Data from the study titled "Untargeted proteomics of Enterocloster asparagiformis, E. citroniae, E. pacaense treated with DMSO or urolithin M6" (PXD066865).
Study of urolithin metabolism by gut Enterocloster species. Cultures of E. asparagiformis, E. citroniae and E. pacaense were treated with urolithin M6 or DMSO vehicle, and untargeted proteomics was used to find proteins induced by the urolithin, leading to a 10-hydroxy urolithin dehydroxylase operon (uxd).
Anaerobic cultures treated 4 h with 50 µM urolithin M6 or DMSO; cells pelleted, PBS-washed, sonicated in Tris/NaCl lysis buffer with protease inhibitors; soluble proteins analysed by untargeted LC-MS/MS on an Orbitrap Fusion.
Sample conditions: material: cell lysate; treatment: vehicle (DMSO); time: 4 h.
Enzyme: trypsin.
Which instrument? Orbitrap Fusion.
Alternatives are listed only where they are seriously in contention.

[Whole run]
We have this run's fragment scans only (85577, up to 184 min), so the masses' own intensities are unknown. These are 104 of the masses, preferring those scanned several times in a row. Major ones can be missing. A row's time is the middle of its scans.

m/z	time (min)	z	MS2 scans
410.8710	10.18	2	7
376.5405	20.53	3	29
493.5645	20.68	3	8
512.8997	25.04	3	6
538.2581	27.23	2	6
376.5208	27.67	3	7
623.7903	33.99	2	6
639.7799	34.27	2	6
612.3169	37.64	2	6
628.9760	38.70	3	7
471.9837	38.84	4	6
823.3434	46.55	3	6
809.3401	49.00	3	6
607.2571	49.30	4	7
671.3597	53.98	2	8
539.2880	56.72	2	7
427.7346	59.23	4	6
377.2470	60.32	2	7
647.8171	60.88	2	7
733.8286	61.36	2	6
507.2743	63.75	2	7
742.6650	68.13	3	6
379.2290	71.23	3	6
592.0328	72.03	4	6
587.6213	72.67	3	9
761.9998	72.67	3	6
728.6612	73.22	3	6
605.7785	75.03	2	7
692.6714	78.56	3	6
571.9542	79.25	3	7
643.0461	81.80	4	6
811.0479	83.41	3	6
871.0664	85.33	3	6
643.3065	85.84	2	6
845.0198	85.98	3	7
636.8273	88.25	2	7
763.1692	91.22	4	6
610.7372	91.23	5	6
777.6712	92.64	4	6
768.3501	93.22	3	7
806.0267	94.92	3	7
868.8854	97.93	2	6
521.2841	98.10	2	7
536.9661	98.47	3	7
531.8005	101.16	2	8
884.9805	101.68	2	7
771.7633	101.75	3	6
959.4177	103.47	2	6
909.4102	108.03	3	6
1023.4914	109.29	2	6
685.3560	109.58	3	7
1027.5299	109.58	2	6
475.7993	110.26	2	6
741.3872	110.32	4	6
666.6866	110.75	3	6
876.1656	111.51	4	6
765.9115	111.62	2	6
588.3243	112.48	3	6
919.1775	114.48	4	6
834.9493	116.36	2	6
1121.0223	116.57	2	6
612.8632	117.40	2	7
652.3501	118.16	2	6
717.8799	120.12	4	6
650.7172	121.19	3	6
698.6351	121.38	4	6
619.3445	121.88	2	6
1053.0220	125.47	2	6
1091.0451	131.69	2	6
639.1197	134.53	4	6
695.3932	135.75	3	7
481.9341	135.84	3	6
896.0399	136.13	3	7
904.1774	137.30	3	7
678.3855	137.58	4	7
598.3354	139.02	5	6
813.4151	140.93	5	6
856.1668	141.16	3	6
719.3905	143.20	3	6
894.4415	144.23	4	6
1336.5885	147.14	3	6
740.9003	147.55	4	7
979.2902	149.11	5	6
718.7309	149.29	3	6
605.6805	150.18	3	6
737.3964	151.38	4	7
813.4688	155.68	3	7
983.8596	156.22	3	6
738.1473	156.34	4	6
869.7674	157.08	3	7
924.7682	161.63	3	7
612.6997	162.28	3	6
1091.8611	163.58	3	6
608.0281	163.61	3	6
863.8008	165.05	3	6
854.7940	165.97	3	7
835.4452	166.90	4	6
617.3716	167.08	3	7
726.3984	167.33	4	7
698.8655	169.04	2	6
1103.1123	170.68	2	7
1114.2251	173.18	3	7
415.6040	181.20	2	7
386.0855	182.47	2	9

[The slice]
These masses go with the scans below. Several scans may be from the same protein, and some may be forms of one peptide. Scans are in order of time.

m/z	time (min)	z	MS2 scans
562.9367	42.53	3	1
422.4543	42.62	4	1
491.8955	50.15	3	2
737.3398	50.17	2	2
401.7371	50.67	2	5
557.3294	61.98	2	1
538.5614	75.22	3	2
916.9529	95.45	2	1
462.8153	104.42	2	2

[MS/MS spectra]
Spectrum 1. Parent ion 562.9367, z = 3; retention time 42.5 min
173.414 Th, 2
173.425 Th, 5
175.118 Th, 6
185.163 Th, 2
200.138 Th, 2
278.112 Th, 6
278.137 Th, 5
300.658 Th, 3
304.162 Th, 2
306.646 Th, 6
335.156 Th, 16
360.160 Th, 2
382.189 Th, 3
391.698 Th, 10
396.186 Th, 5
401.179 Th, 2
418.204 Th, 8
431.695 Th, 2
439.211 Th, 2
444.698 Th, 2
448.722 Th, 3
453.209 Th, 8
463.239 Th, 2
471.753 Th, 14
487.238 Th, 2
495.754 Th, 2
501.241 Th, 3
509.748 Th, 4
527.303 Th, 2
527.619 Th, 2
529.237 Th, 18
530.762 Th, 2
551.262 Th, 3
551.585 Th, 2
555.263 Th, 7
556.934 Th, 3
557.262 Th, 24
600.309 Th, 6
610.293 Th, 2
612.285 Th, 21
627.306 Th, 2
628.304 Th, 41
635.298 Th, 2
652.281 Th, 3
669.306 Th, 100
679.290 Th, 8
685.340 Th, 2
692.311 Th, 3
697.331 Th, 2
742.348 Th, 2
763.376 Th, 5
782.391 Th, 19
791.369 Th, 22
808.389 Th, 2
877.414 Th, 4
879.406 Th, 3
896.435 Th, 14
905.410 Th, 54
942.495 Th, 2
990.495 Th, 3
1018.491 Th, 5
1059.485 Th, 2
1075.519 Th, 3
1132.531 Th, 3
Fragment ions: 175.12 -> y1, 278.11 -> int(YN), 278.14 -> y4++, 304.16 -> y2, 306.65 -> y5++, 335.16 -> y6++, 382.19 -> b4-H2O, 391.70 -> y7++, 396.19 -> b7++, 401.18 -> y3-NH3, 418.20 -> y3, 444.70 -> b8-NH3++, 448.72 -> y8++, 453.21 -> b8++, 501.24 -> b9-NH3++, 509.75 -> b9++, 529.24 -> b5, 555.26 -> y4, 556.93 -> prec-H2O+++, 557.26 -> prec-NH3+++, 600.31 -> a6, 610.29 -> b6-H2O, 612.29 -> y5, 628.30 -> b6, 635.30 -> b12++, 652.28 -> y6-NH3, 669.31 -> y6, 763.38 -> a7, 782.39 -> y7, 791.37 -> b7, 877.41 -> a8, 879.41 -> y8-NH3, 896.44 -> y8, 905.41 -> b8, 990.50 -> a9, 1018.49 -> b9, 1059.49 -> y9, 1075.52 -> b10, 1132.53 -> b11
Candidates:
  GREGEVYNIGGHNER 99%
Source protein: dTDP-glucose 4,6-dehydratase (ABID13_002969, A0ABV2FZ57, Enterocloster citroniae)

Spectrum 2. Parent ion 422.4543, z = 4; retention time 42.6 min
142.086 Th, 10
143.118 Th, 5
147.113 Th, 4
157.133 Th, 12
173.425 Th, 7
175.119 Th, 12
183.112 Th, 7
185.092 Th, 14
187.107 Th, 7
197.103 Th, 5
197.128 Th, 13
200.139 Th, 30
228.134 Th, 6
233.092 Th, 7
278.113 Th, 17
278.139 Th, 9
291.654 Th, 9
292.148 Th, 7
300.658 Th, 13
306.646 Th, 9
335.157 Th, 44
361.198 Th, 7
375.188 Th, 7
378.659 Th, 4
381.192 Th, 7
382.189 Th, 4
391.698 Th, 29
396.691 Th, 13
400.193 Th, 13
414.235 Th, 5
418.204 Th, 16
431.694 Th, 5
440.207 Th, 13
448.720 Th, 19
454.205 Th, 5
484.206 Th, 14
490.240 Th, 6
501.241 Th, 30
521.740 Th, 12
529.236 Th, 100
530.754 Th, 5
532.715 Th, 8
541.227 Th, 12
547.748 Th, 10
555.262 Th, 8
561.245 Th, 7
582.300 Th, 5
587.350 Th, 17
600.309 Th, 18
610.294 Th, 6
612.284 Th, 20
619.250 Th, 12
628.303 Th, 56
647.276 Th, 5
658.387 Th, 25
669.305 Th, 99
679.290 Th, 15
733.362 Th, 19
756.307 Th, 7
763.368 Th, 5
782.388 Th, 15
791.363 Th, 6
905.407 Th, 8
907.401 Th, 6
Same neutral mass as scan 1, at another charge and at about the same time. Shared peaks include scan 1's y4, y5, y5++, y6, y6++, y7, y7++ and y8++.
Fragment ions: 175.12 -> y1, 197.10 -> b2-NH3, 200.14 -> int(NI-CO), 228.13 -> int(NI), 278.11 -> int(YN), 306.65 -> y5++, 335.16 -> y6++, 391.70 -> y7++, 400.19 -> b4, 418.20 -> y3, 440.21 -> y8-NH3++, 448.72 -> y8++, 501.24 -> b9-NH3++, 521.74 -> y9-NH3++, 529.24 -> b5, 555.26 -> y4, 600.31 -> a6, 610.29 -> b6-H2O, 612.28 -> y5, 628.30 -> b6, 669.31 -> y6, 763.37 -> a7, 782.39 -> y7, 791.36 -> b7, 905.41 -> b8
Candidates:
  GREGEVYNIGGHNER 99%
Source protein: dTDP-glucose 4,6-dehydratase (ABID13_002969, A0ABV2FZ57, Enterocloster citroniae)

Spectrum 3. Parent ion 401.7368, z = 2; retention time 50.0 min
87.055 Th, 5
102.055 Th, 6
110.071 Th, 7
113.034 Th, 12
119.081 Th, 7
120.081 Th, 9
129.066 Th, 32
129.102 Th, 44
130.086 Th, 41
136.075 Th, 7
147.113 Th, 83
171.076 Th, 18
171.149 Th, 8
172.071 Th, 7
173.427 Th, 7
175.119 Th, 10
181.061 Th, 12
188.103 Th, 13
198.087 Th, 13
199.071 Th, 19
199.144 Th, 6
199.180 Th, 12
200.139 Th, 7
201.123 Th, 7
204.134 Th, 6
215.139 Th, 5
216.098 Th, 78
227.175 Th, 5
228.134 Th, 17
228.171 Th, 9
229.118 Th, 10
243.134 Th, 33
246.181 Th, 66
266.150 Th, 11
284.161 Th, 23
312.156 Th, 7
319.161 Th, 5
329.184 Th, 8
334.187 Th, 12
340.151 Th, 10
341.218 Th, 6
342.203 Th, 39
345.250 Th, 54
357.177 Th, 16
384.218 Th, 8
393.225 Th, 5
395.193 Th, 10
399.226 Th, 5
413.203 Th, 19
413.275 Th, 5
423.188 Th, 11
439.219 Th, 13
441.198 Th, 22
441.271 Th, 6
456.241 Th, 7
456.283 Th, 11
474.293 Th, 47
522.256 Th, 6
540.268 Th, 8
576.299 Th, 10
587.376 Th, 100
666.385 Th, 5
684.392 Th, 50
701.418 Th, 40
Fragment ions: 87.06 -> imm. N, 102.06 -> imm. E, 129.10 -> y1-H2O, 130.09 -> y1-NH3, 147.11 -> y1, 171.15 -> int(VV-CO), 188.10 -> a2, 198.09 -> b2-H2O, 199.07 -> b2-NH3, 199.14 -> int(VV), 200.14 -> int(NL-CO), 201.12 -> int(EV-CO), 215.14 -> int(LE-CO), 216.10 -> b2, 228.13 -> int(NL), 228.17 -> y2-H2O, 229.12 -> int(EV), 243.13 -> int(LE), 246.18 -> y2, 312.16 -> b3-NH3, 329.18 -> b3, 342.20 -> int(LEV), 345.25 -> y3, 357.18 -> int(NLE), 393.23 -> prec-NH3++, 441.20 -> b4-NH3, 441.27 -> int(LEVV), 456.28 -> y4-H2O, 474.29 -> y4, 540.27 -> b5-NH3, 587.38 -> y5, 684.39 -> y6-NH3, 701.42 -> y6
Candidates:
  TNLEVVK 99%
Source protein: dTDP-glucose 4,6-dehydratase (ABID13_002969, A0ABV2FZ57, Enterocloster citroniae)

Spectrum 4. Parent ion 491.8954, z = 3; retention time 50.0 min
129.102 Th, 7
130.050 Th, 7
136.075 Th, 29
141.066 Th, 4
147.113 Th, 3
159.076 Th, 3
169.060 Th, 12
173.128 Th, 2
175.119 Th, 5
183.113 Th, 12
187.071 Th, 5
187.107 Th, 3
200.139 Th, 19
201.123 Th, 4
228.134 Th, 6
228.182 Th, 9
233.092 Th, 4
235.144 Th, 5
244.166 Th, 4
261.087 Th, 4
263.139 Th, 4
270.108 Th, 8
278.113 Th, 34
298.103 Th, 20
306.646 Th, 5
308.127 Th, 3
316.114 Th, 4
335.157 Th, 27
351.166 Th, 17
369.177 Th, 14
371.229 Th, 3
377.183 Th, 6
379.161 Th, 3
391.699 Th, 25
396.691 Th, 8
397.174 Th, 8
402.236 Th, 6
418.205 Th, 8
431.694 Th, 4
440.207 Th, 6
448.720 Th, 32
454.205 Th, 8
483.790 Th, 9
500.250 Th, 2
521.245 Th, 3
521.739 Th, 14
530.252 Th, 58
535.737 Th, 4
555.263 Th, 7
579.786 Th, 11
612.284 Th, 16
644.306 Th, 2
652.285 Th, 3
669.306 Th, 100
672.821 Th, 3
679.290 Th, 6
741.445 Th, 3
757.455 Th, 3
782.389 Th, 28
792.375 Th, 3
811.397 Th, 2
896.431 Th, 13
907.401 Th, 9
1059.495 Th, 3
Relative to scan 2, this peptide measures about 213.12 Da lighter. The peaks in common include scan 2's y4, y5, y5++, y6, y6++, y7, y7++ and y8++. Moved by the same mass: scan 2's b4 to 187.07 (b2 here), b5 to 316.11 (b3 here).
Fragment ions: 136.08 -> imm. Y, 159.08 -> a2, 169.06 -> b2-H2O, 175.12 -> y1, 187.07 -> b2, 200.14 -> int(NI-CO), 228.13 -> int(NI), 235.14 -> int(VY-CO), 263.14 -> int(VY), 278.11 -> int(YN), 298.10 -> b3-H2O, 306.65 -> y5++, 316.11 -> b3, 335.16 -> y6++, 377.18 -> int(VYN), 391.70 -> y7++, 397.17 -> b4-H2O, 418.21 -> y3, 440.21 -> y8-NH3++, 448.72 -> y8++, 521.25 -> y9-H2O++, 521.74 -> y9-NH3++, 530.25 -> y9++, 555.26 -> y4, 579.79 -> y10++, 612.28 -> y5, 644.31 -> y11++, 652.29 -> y6-NH3, 669.31 -> y6, 672.82 -> y12++, 782.39 -> y7, 896.43 -> y8, 1059.50 -> y9
Candidates:
  EGEVYNIGGHNER 99%
Source protein: dTDP-glucose 4,6-dehydratase (ABID13_002969, A0ABV2FZ57, Enterocloster citroniae)

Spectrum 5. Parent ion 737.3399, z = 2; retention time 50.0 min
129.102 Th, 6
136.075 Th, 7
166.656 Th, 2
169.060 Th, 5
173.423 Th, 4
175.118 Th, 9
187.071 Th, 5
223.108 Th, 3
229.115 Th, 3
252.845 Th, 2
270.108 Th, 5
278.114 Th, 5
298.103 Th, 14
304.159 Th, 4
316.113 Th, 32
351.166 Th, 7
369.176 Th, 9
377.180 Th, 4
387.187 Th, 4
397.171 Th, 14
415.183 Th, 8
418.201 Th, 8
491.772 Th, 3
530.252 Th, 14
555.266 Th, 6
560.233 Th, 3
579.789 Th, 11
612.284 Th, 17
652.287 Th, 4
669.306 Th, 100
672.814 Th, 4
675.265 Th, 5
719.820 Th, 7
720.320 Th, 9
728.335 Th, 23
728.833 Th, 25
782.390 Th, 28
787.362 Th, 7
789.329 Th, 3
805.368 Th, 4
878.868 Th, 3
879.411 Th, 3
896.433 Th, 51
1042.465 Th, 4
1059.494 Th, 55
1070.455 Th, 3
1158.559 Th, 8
The same neutral mass as scan 4, at another charge and at about the same time. Recurring here: that scan's y5, y6, y7, y8, y9, y9++, y10++ and y12++.
Fragment ions: 136.08 -> imm. Y, 169.06 -> b2-H2O, 175.12 -> y1, 187.07 -> b2, 278.11 -> int(YN), 298.10 -> b3-H2O, 304.16 -> y2, 316.11 -> b3, 377.18 -> int(VYN), 387.19 -> a4, 397.17 -> b4-H2O, 415.18 -> b4, 418.20 -> y3, 530.25 -> y9++, 555.27 -> y4, 560.23 -> b5-H2O, 579.79 -> y10++, 612.28 -> y5, 652.29 -> y6-NH3, 669.31 -> y6, 672.81 -> y12++, 675.27 -> b6-NH3, 728.34 -> prec-H2O++, 728.83 -> prec-NH3++, 782.39 -> y7, 787.36 -> b7-H2O, 805.37 -> b7, 879.41 -> y8-NH3, 896.43 -> y8, 1042.47 -> y9-NH3, 1059.49 -> y9, 1158.56 -> y10
Candidates:
  EGEVYNIGGHNER 99%
Source protein: dTDP-glucose 4,6-dehydratase (ABID13_002969, A0ABV2FZ57, Enterocloster citroniae)

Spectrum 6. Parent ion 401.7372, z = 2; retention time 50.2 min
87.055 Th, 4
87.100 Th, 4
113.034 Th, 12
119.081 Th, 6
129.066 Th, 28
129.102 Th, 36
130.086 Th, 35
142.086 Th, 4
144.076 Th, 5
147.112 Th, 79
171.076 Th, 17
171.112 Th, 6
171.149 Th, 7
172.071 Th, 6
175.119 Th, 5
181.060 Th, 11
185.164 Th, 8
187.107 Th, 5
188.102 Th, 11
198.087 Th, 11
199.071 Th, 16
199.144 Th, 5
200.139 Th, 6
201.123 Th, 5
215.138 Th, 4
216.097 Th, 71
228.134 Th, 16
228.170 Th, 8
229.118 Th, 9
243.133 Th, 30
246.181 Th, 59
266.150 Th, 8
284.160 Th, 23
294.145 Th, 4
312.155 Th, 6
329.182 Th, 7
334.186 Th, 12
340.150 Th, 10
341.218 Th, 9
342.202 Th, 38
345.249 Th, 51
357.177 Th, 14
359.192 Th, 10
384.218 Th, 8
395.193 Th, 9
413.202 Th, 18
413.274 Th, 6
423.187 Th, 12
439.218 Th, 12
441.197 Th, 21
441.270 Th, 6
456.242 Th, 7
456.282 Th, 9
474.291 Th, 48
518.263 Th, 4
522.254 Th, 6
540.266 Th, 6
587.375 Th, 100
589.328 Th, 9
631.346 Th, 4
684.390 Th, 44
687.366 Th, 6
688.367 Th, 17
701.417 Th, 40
Same precursor as scan 3 and at about the same time. Recurring here: that scan's b2, b3, y1, y2, y3, y4, y5 and y6.
Fragment ions: 87.06 -> imm. N, 129.10 -> y1-H2O, 130.09 -> y1-NH3, 147.11 -> y1, 171.15 -> int(VV-CO), 188.10 -> a2, 198.09 -> b2-H2O, 199.07 -> b2-NH3, 199.14 -> int(VV), 200.14 -> int(NL-CO), 201.12 -> int(EV-CO), 215.14 -> int(LE-CO), 216.10 -> b2, 228.13 -> int(NL), 228.17 -> y2-H2O, 229.12 -> int(EV), 243.13 -> int(LE), 246.18 -> y2, 312.16 -> b3-NH3, 329.18 -> b3, 342.20 -> int(LEV), 345.25 -> y3, 357.18 -> int(NLE), 441.20 -> b4-NH3, 441.27 -> int(LEVV), 456.24 -> int(NLEV), 456.28 -> y4-H2O, 474.29 -> y4, 540.27 -> b5-NH3, 587.38 -> y5, 684.39 -> y6-NH3, 701.42 -> y6
Candidates:
  TNLEVVK 99%
Source protein: dTDP-glucose 4,6-dehydratase (ABID13_002969, A0ABV2FZ57, Enterocloster citroniae)

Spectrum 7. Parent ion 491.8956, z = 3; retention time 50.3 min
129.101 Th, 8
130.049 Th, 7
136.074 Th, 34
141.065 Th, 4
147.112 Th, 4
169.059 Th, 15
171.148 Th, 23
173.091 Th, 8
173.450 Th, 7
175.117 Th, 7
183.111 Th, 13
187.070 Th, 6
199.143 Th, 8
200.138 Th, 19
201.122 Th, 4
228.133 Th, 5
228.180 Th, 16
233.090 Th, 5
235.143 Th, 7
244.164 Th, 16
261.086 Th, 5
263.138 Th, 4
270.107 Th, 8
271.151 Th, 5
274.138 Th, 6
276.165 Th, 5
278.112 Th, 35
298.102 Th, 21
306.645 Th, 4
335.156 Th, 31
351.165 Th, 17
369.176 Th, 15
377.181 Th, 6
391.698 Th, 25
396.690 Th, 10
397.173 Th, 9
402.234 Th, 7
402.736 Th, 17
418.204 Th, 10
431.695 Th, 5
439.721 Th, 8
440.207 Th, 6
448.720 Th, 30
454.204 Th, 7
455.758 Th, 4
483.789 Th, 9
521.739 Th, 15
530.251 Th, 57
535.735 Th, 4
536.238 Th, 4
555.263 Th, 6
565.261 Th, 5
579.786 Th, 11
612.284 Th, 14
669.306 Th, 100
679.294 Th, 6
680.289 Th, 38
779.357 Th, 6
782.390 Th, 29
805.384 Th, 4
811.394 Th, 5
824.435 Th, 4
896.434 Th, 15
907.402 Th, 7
The same neutral mass as scan 5, at another charge and at about the same time. Shared peaks include scan 5's y3, y4, y5, y6, y7, y8, y9++ and y10++.
Fragment ions: 136.07 -> imm. Y, 169.06 -> b2-H2O, 175.12 -> y1, 187.07 -> b2, 200.14 -> int(NI-CO), 228.13 -> int(NI), 235.14 -> int(VY-CO), 263.14 -> int(VY), 278.11 -> int(YN), 298.10 -> b3-H2O, 306.65 -> y5++, 335.16 -> y6++, 377.18 -> int(VYN), 391.70 -> y7++, 397.17 -> b4-H2O, 418.20 -> y3, 440.21 -> y8-NH3++, 448.72 -> y8++, 521.74 -> y9-NH3++, 530.25 -> y9++, 555.26 -> y4, 579.79 -> y10++, 612.28 -> y5, 669.31 -> y6, 782.39 -> y7, 896.43 -> y8
Candidates:
  EGEVYNIGGHNER 99%
Source protein: dTDP-glucose 4,6-dehydratase (ABID13_002969, A0ABV2FZ57, Enterocloster citroniae)

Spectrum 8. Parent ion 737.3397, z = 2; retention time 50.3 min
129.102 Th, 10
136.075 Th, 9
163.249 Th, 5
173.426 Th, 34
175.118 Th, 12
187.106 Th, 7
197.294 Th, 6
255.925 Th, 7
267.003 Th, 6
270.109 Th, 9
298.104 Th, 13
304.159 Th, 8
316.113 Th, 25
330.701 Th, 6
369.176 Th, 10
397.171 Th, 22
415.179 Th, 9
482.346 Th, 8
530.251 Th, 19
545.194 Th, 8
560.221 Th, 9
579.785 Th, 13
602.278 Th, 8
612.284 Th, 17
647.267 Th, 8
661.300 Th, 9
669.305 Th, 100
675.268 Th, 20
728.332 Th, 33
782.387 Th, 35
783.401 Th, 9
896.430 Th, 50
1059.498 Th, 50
The same neutral mass as scan 7, in a different charge state and at about the same time. Recurring here: scan 7's y1, y5, y6, y7, y8, y9++ and y10++.
Fragment ions: 136.08 -> imm. Y, 175.12 -> y1, 298.10 -> b3-H2O, 304.16 -> y2, 316.11 -> b3, 397.17 -> b4-H2O, 415.18 -> b4, 530.25 -> y9++, 579.79 -> y10++, 612.28 -> y5, 669.31 -> y6, 675.27 -> b6-NH3, 728.33 -> prec-H2O++, 782.39 -> y7, 896.43 -> y8, 1059.50 -> y9
Candidates:
  EGEVYNIGGHNER 99%
Source protein: dTDP-glucose 4,6-dehydratase (ABID13_002969, A0ABV2FZ57, Enterocloster citroniae)

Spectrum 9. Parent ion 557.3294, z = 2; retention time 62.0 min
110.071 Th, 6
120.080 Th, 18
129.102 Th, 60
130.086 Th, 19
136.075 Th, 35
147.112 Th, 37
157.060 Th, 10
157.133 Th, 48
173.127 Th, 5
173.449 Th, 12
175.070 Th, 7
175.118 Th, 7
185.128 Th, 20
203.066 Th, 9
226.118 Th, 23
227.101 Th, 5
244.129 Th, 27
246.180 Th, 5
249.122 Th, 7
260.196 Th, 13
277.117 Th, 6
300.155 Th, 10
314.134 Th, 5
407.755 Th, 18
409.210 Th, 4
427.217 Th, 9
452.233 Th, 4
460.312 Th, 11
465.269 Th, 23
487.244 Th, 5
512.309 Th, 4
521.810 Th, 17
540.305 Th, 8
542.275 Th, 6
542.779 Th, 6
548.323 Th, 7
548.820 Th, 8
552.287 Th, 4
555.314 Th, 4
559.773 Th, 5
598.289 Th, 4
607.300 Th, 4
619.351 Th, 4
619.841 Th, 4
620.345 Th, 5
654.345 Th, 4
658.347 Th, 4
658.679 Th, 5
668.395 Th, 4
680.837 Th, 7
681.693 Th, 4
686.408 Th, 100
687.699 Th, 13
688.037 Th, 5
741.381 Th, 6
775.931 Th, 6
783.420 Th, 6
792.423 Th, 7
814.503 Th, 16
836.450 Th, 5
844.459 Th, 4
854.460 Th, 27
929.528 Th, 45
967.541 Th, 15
Fragment ions: 129.10 -> y1-H2O, 130.09 -> y1-NH3, 147.11 -> y1, 157.13 -> a2, 185.13 -> b2, 227.10 -> int(PE), 244.13 -> int(DK), 260.20 -> y2, 300.16 -> b3, 314.13 -> int(PES), 407.76 -> y7++, 427.22 -> int(PESL), 460.31 -> y4, 465.27 -> y8++, 521.81 -> y9++, 540.31 -> int(PESLI), 548.32 -> prec-H2O++, 548.82 -> prec-NH3++, 654.35 -> b6, 668.40 -> y6-H2O, 686.41 -> y6, 741.38 -> b7, 814.50 -> y7, 836.45 -> b8-H2O, 854.46 -> b8, 929.53 -> y8, 967.54 -> b9
Candidates:
  ALDKPESLIK 99%
Source protein: dTDP-glucose 4,6-dehydratase (ABID13_002969, A0ABV2FZ57, Enterocloster citroniae)

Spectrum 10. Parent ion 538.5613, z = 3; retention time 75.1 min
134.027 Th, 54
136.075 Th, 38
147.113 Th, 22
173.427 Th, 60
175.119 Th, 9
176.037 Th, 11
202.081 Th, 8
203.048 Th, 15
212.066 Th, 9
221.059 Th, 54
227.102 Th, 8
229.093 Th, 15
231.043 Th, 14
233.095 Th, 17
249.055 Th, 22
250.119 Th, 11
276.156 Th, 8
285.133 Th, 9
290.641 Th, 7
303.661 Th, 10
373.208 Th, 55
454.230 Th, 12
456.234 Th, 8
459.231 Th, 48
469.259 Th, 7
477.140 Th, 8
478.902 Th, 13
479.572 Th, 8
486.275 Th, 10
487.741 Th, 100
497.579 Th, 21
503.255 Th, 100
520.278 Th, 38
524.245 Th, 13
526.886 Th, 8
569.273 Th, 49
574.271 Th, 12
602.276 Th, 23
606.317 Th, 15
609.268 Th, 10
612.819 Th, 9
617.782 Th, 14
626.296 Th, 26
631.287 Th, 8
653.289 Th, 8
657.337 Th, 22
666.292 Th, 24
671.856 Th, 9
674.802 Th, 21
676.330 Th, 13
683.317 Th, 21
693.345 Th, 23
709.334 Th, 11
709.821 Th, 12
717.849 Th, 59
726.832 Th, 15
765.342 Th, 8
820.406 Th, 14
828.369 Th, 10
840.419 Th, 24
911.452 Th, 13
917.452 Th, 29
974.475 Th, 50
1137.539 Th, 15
Fragment ions: 134.03 -> a1, 136.08 -> imm. Y, 147.11 -> y1, 202.08 -> int(SN), 221.06 -> a2, 227.10 -> int(PE), 229.09 -> int(NN), 231.04 -> b2-H2O, 249.06 -> b2, 276.16 -> y2, 285.13 -> int(HF), 373.21 -> y3, 459.23 -> y7++, 477.14 -> b4, 487.74 -> y8++, 503.26 -> y4-NH3, 520.28 -> y4, 569.27 -> y9++, 617.78 -> y10-NH3++, 626.30 -> y10++, 657.34 -> y5, 674.80 -> y11-NH3++, 683.32 -> y11++, 726.83 -> y12++, 820.41 -> y6, 917.45 -> y7, 974.48 -> y8, 1137.54 -> y9
Candidates:
  C[+58.0055]SNNYGPYHFPEK 90%
Source protein: dTDP-glucose 4,6-dehydratase (ABID13_002969, A0ABV2FZ57, Enterocloster citroniae)

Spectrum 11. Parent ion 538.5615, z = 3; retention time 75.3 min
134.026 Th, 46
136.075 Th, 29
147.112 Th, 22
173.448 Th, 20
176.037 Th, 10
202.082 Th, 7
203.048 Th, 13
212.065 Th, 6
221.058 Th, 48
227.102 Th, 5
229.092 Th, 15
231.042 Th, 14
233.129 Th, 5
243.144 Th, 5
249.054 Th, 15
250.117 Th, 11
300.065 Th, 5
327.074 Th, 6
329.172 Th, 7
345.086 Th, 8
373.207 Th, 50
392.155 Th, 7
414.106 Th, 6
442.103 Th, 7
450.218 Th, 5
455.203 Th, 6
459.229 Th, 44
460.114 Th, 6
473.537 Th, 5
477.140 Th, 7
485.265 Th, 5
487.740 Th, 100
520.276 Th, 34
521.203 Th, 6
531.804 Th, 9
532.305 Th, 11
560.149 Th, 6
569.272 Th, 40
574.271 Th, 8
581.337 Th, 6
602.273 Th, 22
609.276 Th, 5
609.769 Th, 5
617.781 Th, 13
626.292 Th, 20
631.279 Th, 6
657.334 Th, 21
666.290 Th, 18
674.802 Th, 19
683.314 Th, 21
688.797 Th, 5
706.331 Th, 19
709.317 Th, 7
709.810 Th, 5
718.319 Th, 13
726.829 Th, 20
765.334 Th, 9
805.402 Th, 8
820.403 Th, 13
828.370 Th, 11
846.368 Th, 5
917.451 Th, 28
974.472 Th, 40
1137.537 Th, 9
The same precursor as scan 10 and at about the same time. The peaks in common include that scan's y7++, y8, y8++, y9, y9++, y10++, y11++ and y12++.
Fragment ions: 134.03 -> a1, 136.08 -> imm. Y, 147.11 -> y1, 202.08 -> int(SN), 221.06 -> a2, 227.10 -> int(PE), 229.09 -> int(NN), 231.04 -> b2-H2O, 249.05 -> b2, 329.17 -> y5++, 345.09 -> b3-H2O, 373.21 -> y3, 392.16 -> int(NNY), 455.20 -> int(GPYH), 459.23 -> y7++, 460.11 -> b4-NH3, 477.14 -> b4, 487.74 -> y8++, 520.28 -> y4, 569.27 -> y9++, 617.78 -> y10-NH3++, 626.29 -> y10++, 657.33 -> y5, 674.80 -> y11-NH3++, 683.31 -> y11++, 718.32 -> y12-NH3++, 726.83 -> y12++, 820.40 -> y6, 917.45 -> y7, 974.47 -> y8, 1137.54 -> y9
Candidates:
  C[+58.0055]SNNYGPYHFPEK 90%
Source protein: dTDP-glucose 4,6-dehydratase (ABID13_002969, A0ABV2FZ57, Enterocloster citroniae)

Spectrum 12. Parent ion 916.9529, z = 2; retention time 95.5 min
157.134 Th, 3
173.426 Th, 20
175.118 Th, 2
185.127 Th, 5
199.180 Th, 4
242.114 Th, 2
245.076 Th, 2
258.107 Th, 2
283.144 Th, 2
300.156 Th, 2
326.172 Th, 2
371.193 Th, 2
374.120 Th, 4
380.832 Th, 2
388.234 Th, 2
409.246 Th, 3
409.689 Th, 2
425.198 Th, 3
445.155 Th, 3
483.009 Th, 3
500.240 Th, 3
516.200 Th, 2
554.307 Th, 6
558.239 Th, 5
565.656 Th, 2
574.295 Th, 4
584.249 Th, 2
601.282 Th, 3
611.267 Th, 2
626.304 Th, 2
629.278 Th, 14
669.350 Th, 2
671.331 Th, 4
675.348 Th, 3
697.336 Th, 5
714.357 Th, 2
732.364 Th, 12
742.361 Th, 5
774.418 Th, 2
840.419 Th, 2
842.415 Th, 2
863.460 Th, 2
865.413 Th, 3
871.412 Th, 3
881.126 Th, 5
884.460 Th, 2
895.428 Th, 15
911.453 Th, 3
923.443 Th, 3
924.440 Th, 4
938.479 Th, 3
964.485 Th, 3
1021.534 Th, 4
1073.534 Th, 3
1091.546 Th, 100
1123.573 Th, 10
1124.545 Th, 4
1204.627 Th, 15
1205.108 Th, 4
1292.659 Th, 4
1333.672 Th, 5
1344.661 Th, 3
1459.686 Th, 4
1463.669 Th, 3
Fragment ions: 157.13 -> a2, 175.12 -> y1, 185.13 -> b2, 245.08 -> int(DE), 300.16 -> int(LAD), 371.19 -> b4, 374.12 -> int(DEE), 388.23 -> y3, 445.16 -> int(ADEE), 500.24 -> b5, 574.30 -> y5, 601.28 -> a6, 611.27 -> b6-H2O, 629.28 -> b6, 675.35 -> y6, 714.36 -> y7-H2O, 732.36 -> y7, 742.36 -> b7, 895.43 -> y8, 938.48 -> b9, 1073.53 -> y10-H2O, 1091.55 -> y10, 1204.63 -> y11, 1333.67 -> y12
Candidates:
  ALADEELPVYGTGENVR 99%
Source protein: dTDP-glucose 4,6-dehydratase (ABID13_002969, A0ABV2FZ57, Enterocloster citroniae)

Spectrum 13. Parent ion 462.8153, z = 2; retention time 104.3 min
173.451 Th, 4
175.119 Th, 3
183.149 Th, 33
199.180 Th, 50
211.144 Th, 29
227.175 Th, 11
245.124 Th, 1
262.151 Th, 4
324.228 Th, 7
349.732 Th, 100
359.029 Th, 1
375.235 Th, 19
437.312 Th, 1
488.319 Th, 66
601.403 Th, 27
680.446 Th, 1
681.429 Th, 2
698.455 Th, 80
Fragment ions: 175.12 -> y1, 183.15 -> int(IP-CO), 199.18 -> a2, 211.14 -> int(IP), 227.18 -> b2, 245.12 -> y2-NH3, 262.15 -> y2, 324.23 -> b3, 349.73 -> y6++, 375.24 -> y3, 437.31 -> b4, 488.32 -> y4, 601.40 -> y5, 680.45 -> y6-H2O, 681.43 -> y6-NH3, 698.46 -> y6
Candidates:
  LIPLIISR 99%
Source protein: dTDP-glucose 4,6-dehydratase (ABID13_002969, A0ABV2FZ57, Enterocloster citroniae)

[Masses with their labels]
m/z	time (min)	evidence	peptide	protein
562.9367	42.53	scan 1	GREGEVYNIGGHNER	dTDP-glucose 4,6-dehydratase (A0ABV2FZ57)
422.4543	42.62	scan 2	GREGEVYNIGGHNER	dTDP-glucose 4,6-dehydratase (A0ABV2FZ57)
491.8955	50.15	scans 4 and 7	EGEVYNIGGHNER	dTDP-glucose 4,6-dehydratase (A0ABV2FZ57)
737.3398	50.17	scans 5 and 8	EGEVYNIGGHNER	dTDP-glucose 4,6-dehydratase (A0ABV2FZ57)
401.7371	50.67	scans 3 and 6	TNLEVVK	dTDP-glucose 4,6-dehydratase (A0ABV2FZ57)
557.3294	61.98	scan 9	ALDKPESLIK	dTDP-glucose 4,6-dehydratase (A0ABV2FZ57)
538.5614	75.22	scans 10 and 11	C[+58.0055]SNNYGPYHFPEK	dTDP-glucose 4,6-dehydratase (A0ABV2FZ57)
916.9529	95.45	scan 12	ALADEELPVYGTGENVR	dTDP-glucose 4,6-dehydratase (A0ABV2FZ57)
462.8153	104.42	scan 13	LIPLIISR	dTDP-glucose 4,6-dehydratase (A0ABV2FZ57)

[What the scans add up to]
- Scans 1, 2, 3, 4, 5, 6, 7, 8, 9, 10, 11, 12 and 13: 7 peptides of dTDP-glucose 4,6-dehydratase (ABID13_002969, A0ABV2FZ57, Enterocloster citroniae). These scans cover residues 180-217, 236-257 and 262-271 of its 340 residues.